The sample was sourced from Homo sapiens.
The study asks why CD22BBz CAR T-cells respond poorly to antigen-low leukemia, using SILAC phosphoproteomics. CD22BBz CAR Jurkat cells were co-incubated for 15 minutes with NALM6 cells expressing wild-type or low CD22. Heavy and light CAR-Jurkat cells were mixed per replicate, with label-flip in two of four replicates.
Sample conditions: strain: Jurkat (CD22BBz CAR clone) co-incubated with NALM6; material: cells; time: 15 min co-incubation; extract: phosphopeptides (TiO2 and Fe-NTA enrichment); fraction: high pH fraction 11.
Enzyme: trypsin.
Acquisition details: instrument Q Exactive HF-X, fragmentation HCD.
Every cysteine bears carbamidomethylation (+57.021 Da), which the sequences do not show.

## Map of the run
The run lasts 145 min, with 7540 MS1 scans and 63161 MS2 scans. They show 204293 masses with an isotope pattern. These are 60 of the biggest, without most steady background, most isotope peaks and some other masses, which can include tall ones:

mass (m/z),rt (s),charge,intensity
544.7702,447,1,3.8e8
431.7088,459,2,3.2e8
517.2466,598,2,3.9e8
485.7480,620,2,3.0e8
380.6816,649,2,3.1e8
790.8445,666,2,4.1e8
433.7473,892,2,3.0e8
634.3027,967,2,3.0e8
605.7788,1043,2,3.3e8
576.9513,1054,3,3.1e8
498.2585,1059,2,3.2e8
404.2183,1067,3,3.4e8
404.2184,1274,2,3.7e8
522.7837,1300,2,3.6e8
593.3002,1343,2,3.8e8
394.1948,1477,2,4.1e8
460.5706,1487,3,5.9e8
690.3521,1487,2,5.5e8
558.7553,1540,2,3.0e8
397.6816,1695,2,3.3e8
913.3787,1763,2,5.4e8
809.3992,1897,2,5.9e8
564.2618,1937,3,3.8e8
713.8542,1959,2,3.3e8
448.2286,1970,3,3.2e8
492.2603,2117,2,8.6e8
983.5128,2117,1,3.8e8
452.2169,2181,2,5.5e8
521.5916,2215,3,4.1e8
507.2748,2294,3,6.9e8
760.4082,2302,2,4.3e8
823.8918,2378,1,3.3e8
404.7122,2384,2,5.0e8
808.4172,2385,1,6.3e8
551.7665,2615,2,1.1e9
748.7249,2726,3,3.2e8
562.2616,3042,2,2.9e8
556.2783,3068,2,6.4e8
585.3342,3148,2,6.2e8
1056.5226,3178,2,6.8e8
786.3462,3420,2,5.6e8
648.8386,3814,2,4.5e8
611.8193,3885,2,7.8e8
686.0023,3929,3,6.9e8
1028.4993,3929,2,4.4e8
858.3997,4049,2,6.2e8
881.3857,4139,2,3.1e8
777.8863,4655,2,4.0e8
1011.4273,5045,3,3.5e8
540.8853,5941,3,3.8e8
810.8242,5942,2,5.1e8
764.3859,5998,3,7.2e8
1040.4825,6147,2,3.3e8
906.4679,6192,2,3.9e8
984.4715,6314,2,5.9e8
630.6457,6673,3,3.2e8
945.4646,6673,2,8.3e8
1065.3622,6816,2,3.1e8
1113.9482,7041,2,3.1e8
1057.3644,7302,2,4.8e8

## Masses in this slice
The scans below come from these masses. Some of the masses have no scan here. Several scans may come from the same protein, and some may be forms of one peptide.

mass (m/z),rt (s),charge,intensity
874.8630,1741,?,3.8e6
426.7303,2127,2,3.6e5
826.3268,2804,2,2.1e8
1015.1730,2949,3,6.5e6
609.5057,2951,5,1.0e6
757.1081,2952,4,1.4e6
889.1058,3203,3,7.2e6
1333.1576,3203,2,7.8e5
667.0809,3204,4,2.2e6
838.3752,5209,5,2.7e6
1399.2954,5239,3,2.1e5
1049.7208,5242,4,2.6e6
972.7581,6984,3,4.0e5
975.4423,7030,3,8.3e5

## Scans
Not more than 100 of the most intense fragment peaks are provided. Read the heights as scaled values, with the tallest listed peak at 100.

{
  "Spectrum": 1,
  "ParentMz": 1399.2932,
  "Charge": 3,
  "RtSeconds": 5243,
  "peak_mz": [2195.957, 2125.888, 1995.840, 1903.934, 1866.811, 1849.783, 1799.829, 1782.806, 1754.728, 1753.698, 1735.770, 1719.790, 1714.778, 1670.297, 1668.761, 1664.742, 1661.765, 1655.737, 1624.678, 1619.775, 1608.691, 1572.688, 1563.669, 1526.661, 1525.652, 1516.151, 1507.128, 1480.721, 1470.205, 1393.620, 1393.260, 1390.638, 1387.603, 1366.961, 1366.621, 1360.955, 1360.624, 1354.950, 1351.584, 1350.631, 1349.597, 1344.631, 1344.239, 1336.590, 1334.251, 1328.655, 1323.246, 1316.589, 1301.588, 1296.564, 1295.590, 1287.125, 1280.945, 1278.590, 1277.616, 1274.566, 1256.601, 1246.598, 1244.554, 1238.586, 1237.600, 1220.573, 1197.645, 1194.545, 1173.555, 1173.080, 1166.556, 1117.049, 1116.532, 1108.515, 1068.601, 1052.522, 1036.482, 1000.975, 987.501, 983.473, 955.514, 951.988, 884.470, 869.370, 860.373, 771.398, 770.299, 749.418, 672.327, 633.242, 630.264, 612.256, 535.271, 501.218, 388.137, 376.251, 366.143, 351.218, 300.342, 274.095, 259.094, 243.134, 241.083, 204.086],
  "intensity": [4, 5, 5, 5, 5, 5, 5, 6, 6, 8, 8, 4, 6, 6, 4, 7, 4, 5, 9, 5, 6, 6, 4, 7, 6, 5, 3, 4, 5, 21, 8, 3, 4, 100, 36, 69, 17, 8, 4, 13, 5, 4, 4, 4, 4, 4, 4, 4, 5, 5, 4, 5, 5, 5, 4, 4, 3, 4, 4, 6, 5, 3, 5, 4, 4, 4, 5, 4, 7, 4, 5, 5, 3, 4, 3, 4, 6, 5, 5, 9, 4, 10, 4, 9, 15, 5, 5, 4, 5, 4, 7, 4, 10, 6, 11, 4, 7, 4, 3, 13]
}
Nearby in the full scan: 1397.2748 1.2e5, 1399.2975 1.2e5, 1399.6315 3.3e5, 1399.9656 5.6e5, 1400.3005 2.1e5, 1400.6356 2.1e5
Annotated peaks: 351.22 = y3, 633.24 = y5, 770.30 = y6, 869.37 = y7, 1166.56 = y10, 1000.98 = y17²⁺, 1036.48 = y18²⁺, 1393.62 = y24²⁺, 1668.76 = y29²⁺, 259.09 = b2, 388.14 = b3, 501.22 = b4, 630.26 = b5, 1624.68 = b14, 1753.70 = b15, 1866.81 = b16, 1995.84 = b17, 2195.96 = b19, 535.27 = y5-H3PO4, 672.33 = y6-H3PO4, 771.40 = y7-H3PO4, 884.47 = y8-H3PO4, 955.51 = y9-H3PO4, 1068.60 = y10-H3PO4, 1197.65 = y11-H3PO4, 1277.62 = y11-H2O, 1278.59 = y11-NH3, 951.99 = y17-H3PO4²⁺, 987.50 = y18-H3PO4²⁺, 1116.53 = y20-H3PO4²⁺, 1173.08 = y21-H3PO4²⁺, 1237.60 = y22-H3PO4²⁺, 1287.13 = y23-H3PO4²⁺, 1344.63 = y24-H3PO4²⁺, 1470.21 = y26-H3PO4²⁺, 1619.78 = y29-H3PO4²⁺, 1670.30 = y30-H3PO4²⁺, 241.08 = b2-H2O, 612.26 = b5-H2O, 1849.78 = b16-NH3, 1507.13 = b26-NH3²⁺, 1563.67 = b27-NH3²⁺, 1655.74 = b29-NH3²⁺, 1366.62 = precursor-H3PO4³⁺, 1393.26 = precursor-H2O³⁺, 1366.96 = precursor-H3PO4³⁺+i
Assignment: EEELEETGNQHNDVEIEEAGEEEEK(+4.03)EIAIVHS(+79.97)DAEK(+4.03)
ID confidence: 99%
Other candidates: none
Source protein: Pinin (PNN, Q9H307)

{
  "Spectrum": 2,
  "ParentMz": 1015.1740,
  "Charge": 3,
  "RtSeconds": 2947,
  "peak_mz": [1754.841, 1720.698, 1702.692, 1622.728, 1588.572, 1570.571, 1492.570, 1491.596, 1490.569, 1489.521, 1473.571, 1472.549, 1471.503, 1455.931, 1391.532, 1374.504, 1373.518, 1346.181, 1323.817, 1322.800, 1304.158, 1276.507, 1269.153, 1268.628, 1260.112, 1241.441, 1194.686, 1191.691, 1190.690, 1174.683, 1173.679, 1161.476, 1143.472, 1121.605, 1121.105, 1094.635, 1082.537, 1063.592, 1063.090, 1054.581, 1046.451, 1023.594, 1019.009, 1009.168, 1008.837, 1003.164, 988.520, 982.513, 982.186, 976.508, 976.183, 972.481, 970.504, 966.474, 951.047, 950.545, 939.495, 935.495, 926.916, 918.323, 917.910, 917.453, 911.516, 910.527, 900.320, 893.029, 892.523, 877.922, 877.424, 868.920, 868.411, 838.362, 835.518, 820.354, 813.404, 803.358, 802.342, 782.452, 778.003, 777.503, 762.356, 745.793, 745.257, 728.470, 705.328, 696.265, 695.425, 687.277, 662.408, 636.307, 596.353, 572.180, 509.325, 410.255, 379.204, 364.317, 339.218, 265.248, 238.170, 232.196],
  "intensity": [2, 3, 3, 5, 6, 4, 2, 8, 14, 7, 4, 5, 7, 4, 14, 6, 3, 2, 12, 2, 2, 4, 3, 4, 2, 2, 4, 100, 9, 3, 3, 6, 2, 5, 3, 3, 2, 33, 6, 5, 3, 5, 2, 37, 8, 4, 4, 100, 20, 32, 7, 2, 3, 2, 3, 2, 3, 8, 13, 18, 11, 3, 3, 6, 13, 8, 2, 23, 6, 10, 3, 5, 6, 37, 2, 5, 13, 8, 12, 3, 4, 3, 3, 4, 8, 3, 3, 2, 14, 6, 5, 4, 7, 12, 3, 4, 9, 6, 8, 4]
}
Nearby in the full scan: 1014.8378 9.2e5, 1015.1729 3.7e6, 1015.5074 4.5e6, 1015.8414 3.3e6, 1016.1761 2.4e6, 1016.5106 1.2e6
Annotated peaks: 238.17 = y2, 339.22 = y3, 410.26 = y4, 509.33 = y5, 695.43 = y7, 782.45 = y8, 1023.59 = y10, 1094.64 = y11, 1191.69 = y12, 596.35 = y12²⁺, 1323.82 = y13, 662.41 = y13²⁺, 1455.93 = y14, 728.47 = y14²⁺, 778.00 = y15²⁺, 835.52 = y16²⁺, 893.03 = y17²⁺, 950.55 = y18²⁺, 1063.59 = y20²⁺, 1121.11 = y21²⁺, 379.20 = b3, 636.31 = b5, 918.32 = b7, 1489.52 = b12, 745.26 = b12²⁺, 1588.57 = b13, 1720.70 = b14, 926.92 = b15²⁺, 1173.68 = y12-H2O, 1054.58 = y20-H2O²⁺, 1260.11 = y23-H2O²⁺, 705.33 = b6-H3PO4, 820.35 = b7-H3PO4, 900.32 = b7-H2O, 1046.45 = b9-H3PO4, 1161.48 = b10-H3PO4, 1241.44 = b10-H2O, 1276.51 = b11-H3PO4, 1391.53 = b12-H3PO4, 1471.50 = b12-H2O, 696.27 = b12-H3PO4²⁺, 1570.57 = b13-H2O, 1622.73 = b14-H3PO4, 1702.69 = b14-H2O, 1754.84 = b15-H3PO4, 877.92 = b15-H3PO4²⁺, 917.91 = b15-H2O²⁺, 1082.54 = b19-H3PO4²⁺, 1304.16 = b24-H3PO4²⁺, 982.51 = precursor-H3PO4³⁺, 1009.17 = precursor-H2O³⁺, 232.20 = int VK(+4.03), 265.25 = int K(+4.03)K(+4.03), 364.32 = int VK(+4.03)K(+4.03), 951.05 = y18²⁺+i, 1121.61 = y21²⁺+i, 1174.68 = y12-H2O+i
Assignment: ESR(+6.02)QES(+79.97)DPEDDDVK(+4.03)K(+4.03)PALQSSVVATSK(+4.03)
ID confidence: 98%
Other candidates: none
Source protein: Pinin (PNN, Q9H307)

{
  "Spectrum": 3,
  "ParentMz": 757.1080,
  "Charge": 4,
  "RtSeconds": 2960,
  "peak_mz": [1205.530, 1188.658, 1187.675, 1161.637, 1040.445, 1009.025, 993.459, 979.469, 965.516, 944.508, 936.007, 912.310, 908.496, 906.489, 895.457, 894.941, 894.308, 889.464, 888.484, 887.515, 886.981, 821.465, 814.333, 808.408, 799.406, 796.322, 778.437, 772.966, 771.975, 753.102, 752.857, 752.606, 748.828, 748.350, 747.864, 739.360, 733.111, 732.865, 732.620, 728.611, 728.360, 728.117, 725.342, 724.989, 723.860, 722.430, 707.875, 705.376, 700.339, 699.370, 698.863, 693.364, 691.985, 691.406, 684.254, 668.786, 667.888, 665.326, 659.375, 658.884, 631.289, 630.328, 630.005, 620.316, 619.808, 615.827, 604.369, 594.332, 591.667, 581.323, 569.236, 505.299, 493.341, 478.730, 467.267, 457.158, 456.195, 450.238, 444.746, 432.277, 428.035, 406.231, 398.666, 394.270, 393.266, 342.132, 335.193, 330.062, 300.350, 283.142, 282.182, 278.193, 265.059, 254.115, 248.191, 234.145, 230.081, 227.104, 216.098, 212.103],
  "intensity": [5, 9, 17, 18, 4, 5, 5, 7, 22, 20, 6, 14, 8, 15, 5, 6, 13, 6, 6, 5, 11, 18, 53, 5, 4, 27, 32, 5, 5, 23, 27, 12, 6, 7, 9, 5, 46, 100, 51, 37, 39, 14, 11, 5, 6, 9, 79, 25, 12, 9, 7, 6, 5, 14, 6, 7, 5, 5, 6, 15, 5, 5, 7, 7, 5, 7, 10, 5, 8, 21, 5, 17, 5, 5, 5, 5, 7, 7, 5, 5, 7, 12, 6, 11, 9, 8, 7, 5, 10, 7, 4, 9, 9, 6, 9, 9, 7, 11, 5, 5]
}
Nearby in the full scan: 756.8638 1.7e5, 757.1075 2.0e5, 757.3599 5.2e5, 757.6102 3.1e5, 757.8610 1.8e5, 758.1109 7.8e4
Annotated peaks: 234.15 = y2, 335.19 = y3, 406.23 = y4, 505.30 = y5, 604.37 = y6, 691.41 = y7, 778.44 = y8, 906.49 = y9, 1187.68 = y12, 594.33 = y12²⁺, 722.43 = y14²⁺, 771.98 = y15²⁺, 886.98 = y17²⁺, 591.67 = y17³⁺, 944.51 = y18²⁺, 630.01 = y18³⁺, 1009.03 = y19²⁺, 705.38 = y20³⁺, 912.31 = b7, 888.48 = y9-H2O, 889.46 = y9-NH3, 444.75 = y9-H2O²⁺, 936.01 = y18-NH3²⁺, 814.33 = b7-H3PO4, 894.31 = b7-H2O, 456.20 = b8-H3PO4²⁺, 1040.45 = b9-H3PO4, 732.62 = precursor-H3PO4⁴⁺, 752.61 = precursor-H2O⁴⁺, 752.86 = precursor-NH3⁴⁺, 282.18 = int PAL, 342.13 = int DPE, 457.16 = int DPED, 732.87 = precursor-H3PO4⁴⁺+i, 733.11 = precursor-H3PO4⁴⁺+2i, 753.10 = precursor-NH3⁴⁺+i
Assignment: ES(+79.97)RQESDPEDDDVKKPALQSSVVATSK
ID confidence: 80%
Other candidates: ESRQES(+79.97)DPEDDDVKKPALQSSVVATSK, 20%
Source protein: Pinin (PNN, Q9H307)

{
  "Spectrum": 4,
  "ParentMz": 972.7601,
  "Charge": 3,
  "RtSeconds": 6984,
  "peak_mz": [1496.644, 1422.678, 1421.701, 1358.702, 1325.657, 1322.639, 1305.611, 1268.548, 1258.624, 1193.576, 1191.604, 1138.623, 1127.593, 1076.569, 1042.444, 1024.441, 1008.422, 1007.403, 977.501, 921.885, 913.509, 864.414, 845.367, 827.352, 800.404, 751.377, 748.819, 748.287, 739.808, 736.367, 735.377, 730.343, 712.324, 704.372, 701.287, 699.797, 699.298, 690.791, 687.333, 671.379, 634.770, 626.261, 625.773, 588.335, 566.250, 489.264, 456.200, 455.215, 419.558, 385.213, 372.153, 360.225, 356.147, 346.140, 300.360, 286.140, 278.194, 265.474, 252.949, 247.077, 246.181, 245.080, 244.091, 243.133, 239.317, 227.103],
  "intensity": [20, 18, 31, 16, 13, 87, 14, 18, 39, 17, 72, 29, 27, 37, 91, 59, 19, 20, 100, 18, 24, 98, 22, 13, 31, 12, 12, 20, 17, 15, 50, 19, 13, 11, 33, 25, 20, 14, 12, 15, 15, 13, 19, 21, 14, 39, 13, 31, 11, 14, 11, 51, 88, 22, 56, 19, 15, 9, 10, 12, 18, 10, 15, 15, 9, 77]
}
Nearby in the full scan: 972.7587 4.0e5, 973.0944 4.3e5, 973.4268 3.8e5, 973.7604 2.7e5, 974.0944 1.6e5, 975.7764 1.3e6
Annotated peaks: 246.18 = y2, 360.23 = y3, 489.26 = y4, 588.34 = y5, 735.38 = y6, 864.41 = y7, 977.50 = y8, 1076.57 = y9, 1191.60 = y10, 1322.64 = y11, 1421.70 = y12, 730.34 = b6, 845.37 = b7, 748.29 = b12²⁺, 671.38 = y6-CH4SO, 1127.59 = y10-CH4SO, 1305.61 = y11-NH3, 712.32 = b6-H2O, 827.35 = b7-H2O, 1042.44 = b9-H3PO4, 1268.55 = b11-H3PO4, 634.77 = b11-H3PO4²⁺, 699.30 = b12-H3PO4²⁺, 1496.64 = b13-H3PO4, 748.82 = b13-H3PO4²⁺, 227.10 = int PE, 243.13 = int LE, 247.08 = int MD, 356.15 = int PEE, 372.15 = int QQD, 455.22 = int PEEV, 701.29 = int PEEVMD, 699.80 = b12-H3PO4²⁺+i
Assignment: ESEKQQDS(+79.97)QPEEVMDVLEM(+15.99)VENVK
ID confidence: 98%
Other candidates: none
Source protein: Pinin (PNN, Q9H307)

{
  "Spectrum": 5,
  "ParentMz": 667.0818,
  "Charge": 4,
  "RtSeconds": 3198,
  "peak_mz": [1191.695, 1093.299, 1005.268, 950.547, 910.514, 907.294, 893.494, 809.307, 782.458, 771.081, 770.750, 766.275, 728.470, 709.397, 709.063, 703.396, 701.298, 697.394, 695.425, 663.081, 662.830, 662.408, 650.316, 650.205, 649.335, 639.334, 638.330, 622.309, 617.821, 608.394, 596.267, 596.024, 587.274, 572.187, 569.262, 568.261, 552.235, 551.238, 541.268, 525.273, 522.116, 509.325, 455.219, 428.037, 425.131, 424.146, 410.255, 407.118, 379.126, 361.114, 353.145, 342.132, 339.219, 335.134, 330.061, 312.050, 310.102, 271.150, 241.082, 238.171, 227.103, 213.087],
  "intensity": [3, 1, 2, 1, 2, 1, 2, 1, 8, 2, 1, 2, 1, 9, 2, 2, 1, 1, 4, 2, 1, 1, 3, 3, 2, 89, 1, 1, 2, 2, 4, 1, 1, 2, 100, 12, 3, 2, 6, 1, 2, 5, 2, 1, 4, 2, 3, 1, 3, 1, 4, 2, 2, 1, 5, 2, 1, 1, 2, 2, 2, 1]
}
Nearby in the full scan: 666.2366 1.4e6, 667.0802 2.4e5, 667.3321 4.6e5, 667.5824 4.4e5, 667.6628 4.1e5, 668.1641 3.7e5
Against scan 2, this peptide measures about 378.20 Da lighter. The peaks in common include that scan's y4, y5, y7, y8, y12, y13²⁺, y14²⁺ and y18²⁺.
Annotated peaks: 238.17 = y2, 339.22 = y3, 410.26 = y4, 509.33 = y5, 608.39 = y6, 695.43 = y7, 782.46 = y8, 910.51 = y9, 1191.70 = y12, 662.41 = y13²⁺, 728.47 = y14²⁺, 950.55 = y18²⁺, 709.40 = y20³⁺, 893.49 = y9-NH3, 241.08 = b2-NH3, 1093.30 = b9-H2O, 662.83 = precursor-NH3⁴⁺, 663.08 = precursor-NH3⁴⁺+i
Assignment: QES(+79.97)DPEDDDVK(+4.03)K(+4.03)PALQSSVVATSK(+4.03)
ID confidence: 99%
Other candidates: none
Source protein: Pinin (PNN, Q9H307)

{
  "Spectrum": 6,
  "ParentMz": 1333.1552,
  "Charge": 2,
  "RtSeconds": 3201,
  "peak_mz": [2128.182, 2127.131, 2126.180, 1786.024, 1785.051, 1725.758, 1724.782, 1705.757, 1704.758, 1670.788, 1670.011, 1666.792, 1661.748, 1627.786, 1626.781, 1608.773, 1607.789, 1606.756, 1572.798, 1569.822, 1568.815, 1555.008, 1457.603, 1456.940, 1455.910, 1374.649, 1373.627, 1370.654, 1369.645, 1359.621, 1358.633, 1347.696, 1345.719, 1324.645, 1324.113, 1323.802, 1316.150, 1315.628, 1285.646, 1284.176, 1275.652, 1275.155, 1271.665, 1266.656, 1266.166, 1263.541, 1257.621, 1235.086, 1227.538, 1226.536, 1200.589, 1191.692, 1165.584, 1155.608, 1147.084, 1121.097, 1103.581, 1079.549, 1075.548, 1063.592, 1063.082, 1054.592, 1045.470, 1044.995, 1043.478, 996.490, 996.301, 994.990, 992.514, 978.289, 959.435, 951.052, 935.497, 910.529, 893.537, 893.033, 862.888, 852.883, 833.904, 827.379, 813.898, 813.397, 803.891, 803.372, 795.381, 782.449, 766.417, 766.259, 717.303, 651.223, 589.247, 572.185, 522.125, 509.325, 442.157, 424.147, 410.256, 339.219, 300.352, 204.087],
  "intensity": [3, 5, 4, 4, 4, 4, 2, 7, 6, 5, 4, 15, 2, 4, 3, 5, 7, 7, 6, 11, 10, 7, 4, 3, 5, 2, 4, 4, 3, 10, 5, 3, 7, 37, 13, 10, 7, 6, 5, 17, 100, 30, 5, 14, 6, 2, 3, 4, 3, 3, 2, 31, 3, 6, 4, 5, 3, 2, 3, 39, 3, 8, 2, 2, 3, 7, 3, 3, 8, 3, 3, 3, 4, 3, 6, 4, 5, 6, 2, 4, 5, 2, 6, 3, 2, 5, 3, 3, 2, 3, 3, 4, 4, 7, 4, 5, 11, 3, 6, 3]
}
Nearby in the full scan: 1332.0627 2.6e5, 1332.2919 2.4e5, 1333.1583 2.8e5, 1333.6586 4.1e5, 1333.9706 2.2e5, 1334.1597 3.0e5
Same neutral mass as scan 5, at another charge and at about the same time. Recurring here: that scan's y3, y4, y5, y8, y9 and y12.
Annotated peaks: 339.22 = y3, 410.26 = y4, 509.33 = y5, 782.45 = y8, 910.53 = y9, 1191.69 = y12, 1323.80 = y13, 1455.91 = y14, 1555.01 = y15, 1670.01 = y16, 1785.05 = y17, 893.03 = y17²⁺, 2126.18 = y20, 1063.59 = y20²⁺, 1121.10 = y21²⁺, 996.30 = b8, 1054.59 = y20-H2O²⁺, 1155.61 = y22-H3PO4²⁺, 442.16 = b4-H3PO4, 522.13 = b4-H2O, 978.29 = b8-H2O, 1457.60 = b12-NH3, 1079.55 = b20-H3PO4²⁺, 1165.58 = b22-H3PO4²⁺, 1284.18 = precursor-H3PO4²⁺, 1324.65 = precursor-NH3²⁺, 572.19 = int PEDDD, 893.54 = y17²⁺+i
Assignment: QES(+79.97)DPEDDDVK(+4.03)K(+4.03)PALQSSVVATSK(+4.03)
ID confidence: 99%
Other candidates: none
Source protein: Pinin (PNN, Q9H307)

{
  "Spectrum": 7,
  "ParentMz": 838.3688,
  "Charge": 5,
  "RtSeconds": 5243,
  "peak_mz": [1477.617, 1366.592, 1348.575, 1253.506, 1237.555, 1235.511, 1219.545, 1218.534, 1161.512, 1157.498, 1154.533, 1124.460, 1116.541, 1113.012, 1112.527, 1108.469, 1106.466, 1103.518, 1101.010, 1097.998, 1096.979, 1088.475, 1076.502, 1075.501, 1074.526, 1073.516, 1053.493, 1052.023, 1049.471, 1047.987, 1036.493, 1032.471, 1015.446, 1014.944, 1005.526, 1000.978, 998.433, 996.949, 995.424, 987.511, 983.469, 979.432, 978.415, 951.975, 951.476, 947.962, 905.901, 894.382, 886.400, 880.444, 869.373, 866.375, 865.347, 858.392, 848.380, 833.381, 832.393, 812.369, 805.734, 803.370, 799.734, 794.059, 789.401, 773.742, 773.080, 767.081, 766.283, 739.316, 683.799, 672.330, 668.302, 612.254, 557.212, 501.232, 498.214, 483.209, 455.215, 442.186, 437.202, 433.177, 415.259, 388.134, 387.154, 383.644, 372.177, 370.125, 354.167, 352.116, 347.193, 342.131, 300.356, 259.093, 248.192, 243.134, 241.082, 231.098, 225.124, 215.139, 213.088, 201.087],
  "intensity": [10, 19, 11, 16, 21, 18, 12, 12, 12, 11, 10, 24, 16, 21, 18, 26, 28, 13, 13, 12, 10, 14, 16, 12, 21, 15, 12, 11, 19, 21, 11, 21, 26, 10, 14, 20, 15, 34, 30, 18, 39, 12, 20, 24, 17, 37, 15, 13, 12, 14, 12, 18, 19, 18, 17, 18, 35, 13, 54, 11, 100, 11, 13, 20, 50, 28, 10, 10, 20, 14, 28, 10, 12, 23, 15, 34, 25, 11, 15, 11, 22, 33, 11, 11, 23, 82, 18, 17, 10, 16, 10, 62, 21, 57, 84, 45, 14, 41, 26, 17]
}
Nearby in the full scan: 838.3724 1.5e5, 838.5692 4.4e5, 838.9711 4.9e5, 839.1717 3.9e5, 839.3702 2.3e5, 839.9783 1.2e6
Relative to scan 1, the neutral mass is about 8.05 Da lighter. Recurring here: scan 1's b2 and b3. Moved by the same mass, divided by the ion's charge: that scan's y17²⁺ to 996.95, y18²⁺ to 1032.47.
Annotated peaks: 347.19 = y3, 766.28 = y6, 383.64 = y6²⁺, 865.35 = y7, 433.18 = y7²⁺, 978.42 = y8, 1049.47 = y9, 996.95 = y17²⁺, 1032.47 = y18²⁺, 1096.98 = y19²⁺, 1161.51 = y20²⁺, 812.37 = y21³⁺, 259.09 = b2, 388.13 = b3, 998.43 = b17²⁺, 668.30 = y6-H3PO4, 880.44 = y8-H3PO4, 951.48 = y9-H3PO4, 947.96 = y17-H3PO4²⁺, 983.47 = y18-H3PO4²⁺, 1047.99 = y19-H3PO4²⁺, 1088.48 = y19-NH3²⁺, 1112.53 = y20-H3PO4²⁺, 241.08 = b2-H2O, 370.13 = b3-H2O, 483.21 = b4-H2O, 612.25 = b5-H2O, 231.10 = a2, 354.17 = int EEL-H2O, 372.18 = int EEL, 387.15 = int EEAG
Assignment: EEELEETGNQHNDVEIEEAGEEEEKEIAIVHS(+79.97)DAEK
ID confidence: 90%
Other candidates: none
Source protein: Pinin (PNN, Q9H307)

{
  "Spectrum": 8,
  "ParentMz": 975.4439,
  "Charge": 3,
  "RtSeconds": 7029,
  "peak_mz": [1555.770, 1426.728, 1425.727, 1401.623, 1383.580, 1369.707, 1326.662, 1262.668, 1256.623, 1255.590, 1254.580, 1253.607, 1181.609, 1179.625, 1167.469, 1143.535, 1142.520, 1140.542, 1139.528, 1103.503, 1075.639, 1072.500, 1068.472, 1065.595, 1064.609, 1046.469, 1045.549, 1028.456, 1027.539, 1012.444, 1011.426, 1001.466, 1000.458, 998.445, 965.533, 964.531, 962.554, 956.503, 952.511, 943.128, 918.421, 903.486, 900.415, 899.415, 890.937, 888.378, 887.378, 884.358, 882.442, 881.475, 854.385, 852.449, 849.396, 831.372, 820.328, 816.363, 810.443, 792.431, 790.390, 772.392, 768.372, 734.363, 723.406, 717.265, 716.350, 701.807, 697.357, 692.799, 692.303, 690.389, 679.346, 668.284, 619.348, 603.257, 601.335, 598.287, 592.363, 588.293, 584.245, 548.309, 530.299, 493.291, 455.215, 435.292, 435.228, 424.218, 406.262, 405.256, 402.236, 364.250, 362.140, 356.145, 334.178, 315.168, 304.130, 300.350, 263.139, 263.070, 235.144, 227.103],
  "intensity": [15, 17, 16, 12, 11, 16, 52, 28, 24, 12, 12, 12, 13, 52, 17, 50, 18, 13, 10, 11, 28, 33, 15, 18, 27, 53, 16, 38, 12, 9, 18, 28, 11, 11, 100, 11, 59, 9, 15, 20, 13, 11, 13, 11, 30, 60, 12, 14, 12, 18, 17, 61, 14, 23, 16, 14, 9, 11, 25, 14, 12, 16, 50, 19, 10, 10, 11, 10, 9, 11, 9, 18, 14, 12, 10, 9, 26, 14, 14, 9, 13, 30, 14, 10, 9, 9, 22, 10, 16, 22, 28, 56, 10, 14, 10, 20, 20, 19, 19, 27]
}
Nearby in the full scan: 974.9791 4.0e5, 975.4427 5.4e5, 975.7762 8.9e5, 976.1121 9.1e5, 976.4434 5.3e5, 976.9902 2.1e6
Annotated peaks: 364.25 = y3, 493.29 = y4, 592.36 = y5, 723.41 = y6, 852.45 = y7, 965.53 = y8, 1064.61 = y9, 1179.63 = y10, 1326.66 = y11, 1425.73 = y12, 890.94 = y15²⁺, 734.36 = b6, 849.40 = b7, 1262.67 = y11-CH4SO, 588.29 = b5-H2O, 716.35 = b6-H2O, 831.37 = b7-H2O, 918.42 = b8-H3PO4, 1046.47 = b9-H3PO4, 1143.54 = b10-H3PO4, 1401.62 = b12-H3PO4, 356.15 = int PEE, 362.14 = int VM(+15.99)D, 455.22 = int PEEV, 1426.73 = y12+i
Assignment: ESEK(+4.03)QQDS(+79.97)QPEEVM(+15.99)DVLEMVENVK(+4.03)
ID confidence: 98%
Other candidates: none
Source protein: Pinin (PNN, Q9H307)

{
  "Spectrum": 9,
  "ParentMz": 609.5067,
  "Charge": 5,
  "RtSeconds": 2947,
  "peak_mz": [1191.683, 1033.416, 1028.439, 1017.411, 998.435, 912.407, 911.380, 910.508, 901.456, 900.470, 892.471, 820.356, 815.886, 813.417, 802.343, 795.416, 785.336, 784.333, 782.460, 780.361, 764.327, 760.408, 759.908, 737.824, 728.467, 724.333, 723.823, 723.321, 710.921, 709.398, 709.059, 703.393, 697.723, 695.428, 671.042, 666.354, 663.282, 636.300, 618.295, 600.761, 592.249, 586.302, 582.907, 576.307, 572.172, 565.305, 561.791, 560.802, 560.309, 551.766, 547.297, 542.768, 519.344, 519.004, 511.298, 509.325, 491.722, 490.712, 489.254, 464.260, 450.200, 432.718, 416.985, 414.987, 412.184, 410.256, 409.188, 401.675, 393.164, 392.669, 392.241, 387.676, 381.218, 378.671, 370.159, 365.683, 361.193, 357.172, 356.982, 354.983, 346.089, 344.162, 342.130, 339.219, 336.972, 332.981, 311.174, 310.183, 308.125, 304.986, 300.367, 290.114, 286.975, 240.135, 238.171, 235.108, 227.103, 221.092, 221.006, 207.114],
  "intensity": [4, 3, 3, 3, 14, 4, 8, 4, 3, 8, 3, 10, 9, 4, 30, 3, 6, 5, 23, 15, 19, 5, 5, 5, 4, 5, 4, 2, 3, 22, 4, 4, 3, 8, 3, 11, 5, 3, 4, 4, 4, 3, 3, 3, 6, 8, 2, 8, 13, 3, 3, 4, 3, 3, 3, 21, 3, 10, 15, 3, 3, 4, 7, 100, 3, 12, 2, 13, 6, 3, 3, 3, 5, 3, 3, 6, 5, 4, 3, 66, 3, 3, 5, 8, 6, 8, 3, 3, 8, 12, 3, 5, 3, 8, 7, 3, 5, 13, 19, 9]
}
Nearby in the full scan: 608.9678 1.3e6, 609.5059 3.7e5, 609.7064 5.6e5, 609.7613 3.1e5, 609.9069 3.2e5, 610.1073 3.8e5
The same neutral mass as scan 2, at another charge and at about the same time. Shared peaks include scan 2's y2, y3, y4, y5, y7, y8, y12 and y14²⁺.
Annotated peaks: 238.17 = y2, 339.22 = y3, 410.26 = y4, 509.33 = y5, 695.43 = y7, 782.46 = y8, 910.51 = y9, 1191.68 = y12, 728.47 = y14²⁺, 519.00 = y15³⁺, 709.40 = y20³⁺, 636.30 = b5, 392.24 = y4-H2O, 361.19 = b3-H2O, 489.25 = b4-H2O, 618.30 = b5-H2O, 820.36 = b7-H3PO4
Assignment: ESR(+6.02)QES(+79.97)DPEDDDVK(+4.03)K(+4.03)PALQSSVVATSK(+4.03)
ID confidence: 65%
Other candidates: ES(+79.97)R(+6.02)QESDPEDDDVK(+4.03)K(+4.03)PALQSSVVATSK(+4.03), 25%
Source protein: Pinin (PNN, Q9H307)

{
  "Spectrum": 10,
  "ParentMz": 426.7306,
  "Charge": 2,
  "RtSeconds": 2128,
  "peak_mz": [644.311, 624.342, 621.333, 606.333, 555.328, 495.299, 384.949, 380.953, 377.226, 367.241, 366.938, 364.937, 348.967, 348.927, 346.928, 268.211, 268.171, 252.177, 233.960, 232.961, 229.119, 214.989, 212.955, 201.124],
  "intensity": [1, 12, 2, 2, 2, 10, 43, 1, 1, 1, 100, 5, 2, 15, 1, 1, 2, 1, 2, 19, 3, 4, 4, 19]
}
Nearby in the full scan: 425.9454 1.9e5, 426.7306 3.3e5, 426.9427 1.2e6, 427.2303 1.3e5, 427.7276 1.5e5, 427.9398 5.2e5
Annotated peaks: 268.17 = y2, 367.24 = y3, 495.30 = y5, 624.34 = y6, 229.12 = b2, 606.33 = y6-H2O, 201.12 = a2
Assignment: DLEGAVSR(+6.02)
ID confidence: 75%
Other candidates: none
Source protein: Pinin (PNN, Q9H307), if the peptide is right

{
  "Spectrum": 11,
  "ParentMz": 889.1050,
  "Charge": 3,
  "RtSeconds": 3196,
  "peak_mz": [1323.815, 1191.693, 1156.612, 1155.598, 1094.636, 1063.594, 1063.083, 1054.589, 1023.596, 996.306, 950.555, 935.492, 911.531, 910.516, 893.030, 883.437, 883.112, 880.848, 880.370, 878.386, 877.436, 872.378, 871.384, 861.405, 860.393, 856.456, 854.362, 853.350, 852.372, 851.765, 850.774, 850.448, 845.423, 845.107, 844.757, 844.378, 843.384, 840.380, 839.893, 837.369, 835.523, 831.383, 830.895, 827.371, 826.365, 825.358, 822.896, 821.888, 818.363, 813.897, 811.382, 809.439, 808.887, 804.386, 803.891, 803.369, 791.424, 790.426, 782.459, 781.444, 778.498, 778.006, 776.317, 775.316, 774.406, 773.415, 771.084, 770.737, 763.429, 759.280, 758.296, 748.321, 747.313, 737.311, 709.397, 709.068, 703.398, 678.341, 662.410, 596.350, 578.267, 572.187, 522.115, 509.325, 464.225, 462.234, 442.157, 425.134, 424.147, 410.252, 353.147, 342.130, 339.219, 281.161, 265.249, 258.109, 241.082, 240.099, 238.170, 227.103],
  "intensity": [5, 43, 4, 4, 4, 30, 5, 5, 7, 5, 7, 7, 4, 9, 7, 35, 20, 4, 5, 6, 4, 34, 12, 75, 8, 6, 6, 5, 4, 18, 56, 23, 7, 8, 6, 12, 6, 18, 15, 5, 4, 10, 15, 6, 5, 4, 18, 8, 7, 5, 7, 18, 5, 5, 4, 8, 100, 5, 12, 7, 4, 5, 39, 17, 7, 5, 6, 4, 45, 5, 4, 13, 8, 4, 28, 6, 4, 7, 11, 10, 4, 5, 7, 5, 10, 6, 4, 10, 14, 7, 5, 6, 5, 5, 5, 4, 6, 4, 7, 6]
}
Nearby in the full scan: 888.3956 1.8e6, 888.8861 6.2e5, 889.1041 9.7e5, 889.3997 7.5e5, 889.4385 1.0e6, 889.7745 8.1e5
Same neutral mass as scan 6, at another charge and at about the same time. Recurring here: that scan's y4, y5, y8, y9, y12, y13, y17²⁺ and y20²⁺.
Annotated peaks: 238.17 = y2, 339.22 = y3, 410.25 = y4, 509.33 = y5, 782.46 = y8, 910.52 = y9, 1023.60 = y10, 1094.64 = y11, 1191.69 = y12, 596.35 = y12²⁺, 1323.82 = y13, 662.41 = y13²⁺, 778.01 = y15²⁺, 835.52 = y16²⁺, 893.03 = y17²⁺, 950.56 = y18²⁺, 1063.59 = y20²⁺, 258.11 = b2, 1054.59 = y20-H2O²⁺, 240.10 = b2-H2O, 241.08 = b2-NH3, 442.16 = b4-H3PO4, 856.46 = precursor-H3PO4³⁺, 883.11 = precursor-H2O³⁺, 883.44 = precursor-NH3³⁺, 342.13 = int DPE, 572.19 = int PEDDD
Assignment: QES(+79.97)DPEDDDVK(+4.03)K(+4.03)PALQSSVVATSK(+4.03)
ID confidence: 99%
Other candidates: none
Source protein: Pinin (PNN, Q9H307)

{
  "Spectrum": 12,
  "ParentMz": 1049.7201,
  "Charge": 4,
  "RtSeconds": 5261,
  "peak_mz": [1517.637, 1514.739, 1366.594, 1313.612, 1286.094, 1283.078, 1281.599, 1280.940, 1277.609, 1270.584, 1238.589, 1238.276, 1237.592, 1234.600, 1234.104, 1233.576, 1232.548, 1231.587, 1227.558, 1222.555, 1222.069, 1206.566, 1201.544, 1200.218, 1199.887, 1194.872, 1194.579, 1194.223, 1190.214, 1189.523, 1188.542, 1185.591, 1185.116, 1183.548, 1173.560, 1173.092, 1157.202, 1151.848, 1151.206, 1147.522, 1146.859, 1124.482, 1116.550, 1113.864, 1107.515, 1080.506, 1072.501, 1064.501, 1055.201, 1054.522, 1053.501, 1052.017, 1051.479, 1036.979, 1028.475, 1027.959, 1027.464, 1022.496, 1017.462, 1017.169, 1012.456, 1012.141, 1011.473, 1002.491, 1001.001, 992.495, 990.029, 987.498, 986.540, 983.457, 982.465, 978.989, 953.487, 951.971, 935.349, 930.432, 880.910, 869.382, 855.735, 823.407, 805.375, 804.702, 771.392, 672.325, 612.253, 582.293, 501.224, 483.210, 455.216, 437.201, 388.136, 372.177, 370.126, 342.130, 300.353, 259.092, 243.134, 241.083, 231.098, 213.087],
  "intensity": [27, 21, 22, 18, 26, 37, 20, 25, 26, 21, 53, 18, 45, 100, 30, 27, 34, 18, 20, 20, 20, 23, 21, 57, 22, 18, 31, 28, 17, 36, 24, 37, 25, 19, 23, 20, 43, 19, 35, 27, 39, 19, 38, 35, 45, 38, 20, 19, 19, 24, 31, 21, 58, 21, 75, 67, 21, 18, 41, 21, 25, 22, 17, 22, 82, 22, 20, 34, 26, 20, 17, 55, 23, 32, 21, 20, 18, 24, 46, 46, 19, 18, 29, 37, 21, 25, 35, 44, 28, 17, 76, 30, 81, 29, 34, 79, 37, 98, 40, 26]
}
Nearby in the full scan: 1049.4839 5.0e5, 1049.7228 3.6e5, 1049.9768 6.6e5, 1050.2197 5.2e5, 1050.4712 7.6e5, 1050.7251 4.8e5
Same neutral mass as scan 1, in a different charge state and at about the same time. Shared peaks include scan 1's b2, b3, b4 and y7.
Annotated peaks: 869.38 = y7, 982.47 = y8, 1053.50 = y9, 1222.07 = y21²⁺, 1189.52 = y31³⁺, 1232.55 = y32³⁺, 1017.46 = y35⁴⁺, 259.09 = b2, 388.14 = b3, 501.22 = b4, 1188.54 = b31³⁺, 672.33 = y6-H3PO4, 771.39 = y7-H3PO4, 1277.61 = y11-H2O, 951.97 = y17-H3PO4²⁺, 987.50 = y18-H3PO4²⁺, 1027.46 = y18-H2O²⁺, 1027.96 = y18-NH3²⁺, 1052.02 = y19-H3PO4²⁺, 1116.55 = y20-H3PO4²⁺, 1173.09 = y21-H3PO4²⁺, 1237.59 = y22-H3PO4²⁺, 241.08 = b2-H2O, 370.13 = b3-H2O, 483.21 = b4-H2O, 612.25 = b5-H2O, 231.10 = a2, 372.18 = int EEL
Assignment: EEELEETGNQHNDVEIEEAGEEEEK(+4.03)EIAIVHS(+79.97)DAEK(+4.03)
ID confidence: 90%
Other candidates: none
Source protein: Pinin (PNN, Q9H307)

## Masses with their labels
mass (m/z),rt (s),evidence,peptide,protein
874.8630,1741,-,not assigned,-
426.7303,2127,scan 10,DLEGAVSR(+6.02) (uncertain),"PNN, if the peptide is right"
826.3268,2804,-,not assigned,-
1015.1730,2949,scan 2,ESR(+6.02)QES(+79.97)DPEDDDVK(+4.03)K(+4.03)PALQSSVVATSK(+4.03),PNN
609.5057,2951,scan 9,ESR(+6.02)QES(+79.97)DPEDDDVK(+4.03)K(+4.03)PALQSSVVATSK(+4.03) (site uncertain),PNN
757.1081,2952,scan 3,ES(+79.97)RQESDPEDDDVKKPALQSSVVATSK (site uncertain),PNN
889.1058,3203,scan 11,QES(+79.97)DPEDDDVK(+4.03)K(+4.03)PALQSSVVATSK(+4.03),PNN
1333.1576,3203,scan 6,QES(+79.97)DPEDDDVK(+4.03)K(+4.03)PALQSSVVATSK(+4.03),PNN
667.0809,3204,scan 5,QES(+79.97)DPEDDDVK(+4.03)K(+4.03)PALQSSVVATSK(+4.03),PNN
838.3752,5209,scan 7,EEELEETGNQHNDVEIEEAGEEEEKEIAIVHS(+79.97)DAEK,PNN
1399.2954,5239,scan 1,EEELEETGNQHNDVEIEEAGEEEEK(+4.03)EIAIVHS(+79.97)DAEK(+4.03),PNN
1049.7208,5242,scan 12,EEELEETGNQHNDVEIEEAGEEEEK(+4.03)EIAIVHS(+79.97)DAEK(+4.03),PNN
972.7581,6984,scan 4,ESEKQQDS(+79.97)QPEEVMDVLEM(+15.99)VENVK,PNN
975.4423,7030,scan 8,ESEK(+4.03)QQDS(+79.97)QPEEVM(+15.99)DVLEMVENVK(+4.03),PNN

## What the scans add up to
- Scans 1, 2, 3, 4, 5, 6, 7, 8, 9, 11 and 12: 4 peptides of Pinin (PNN, Q9H307). These scans cover residues 95-121, 316-351 and 374-397 of its 717 residues. Scan 10 may belong here too.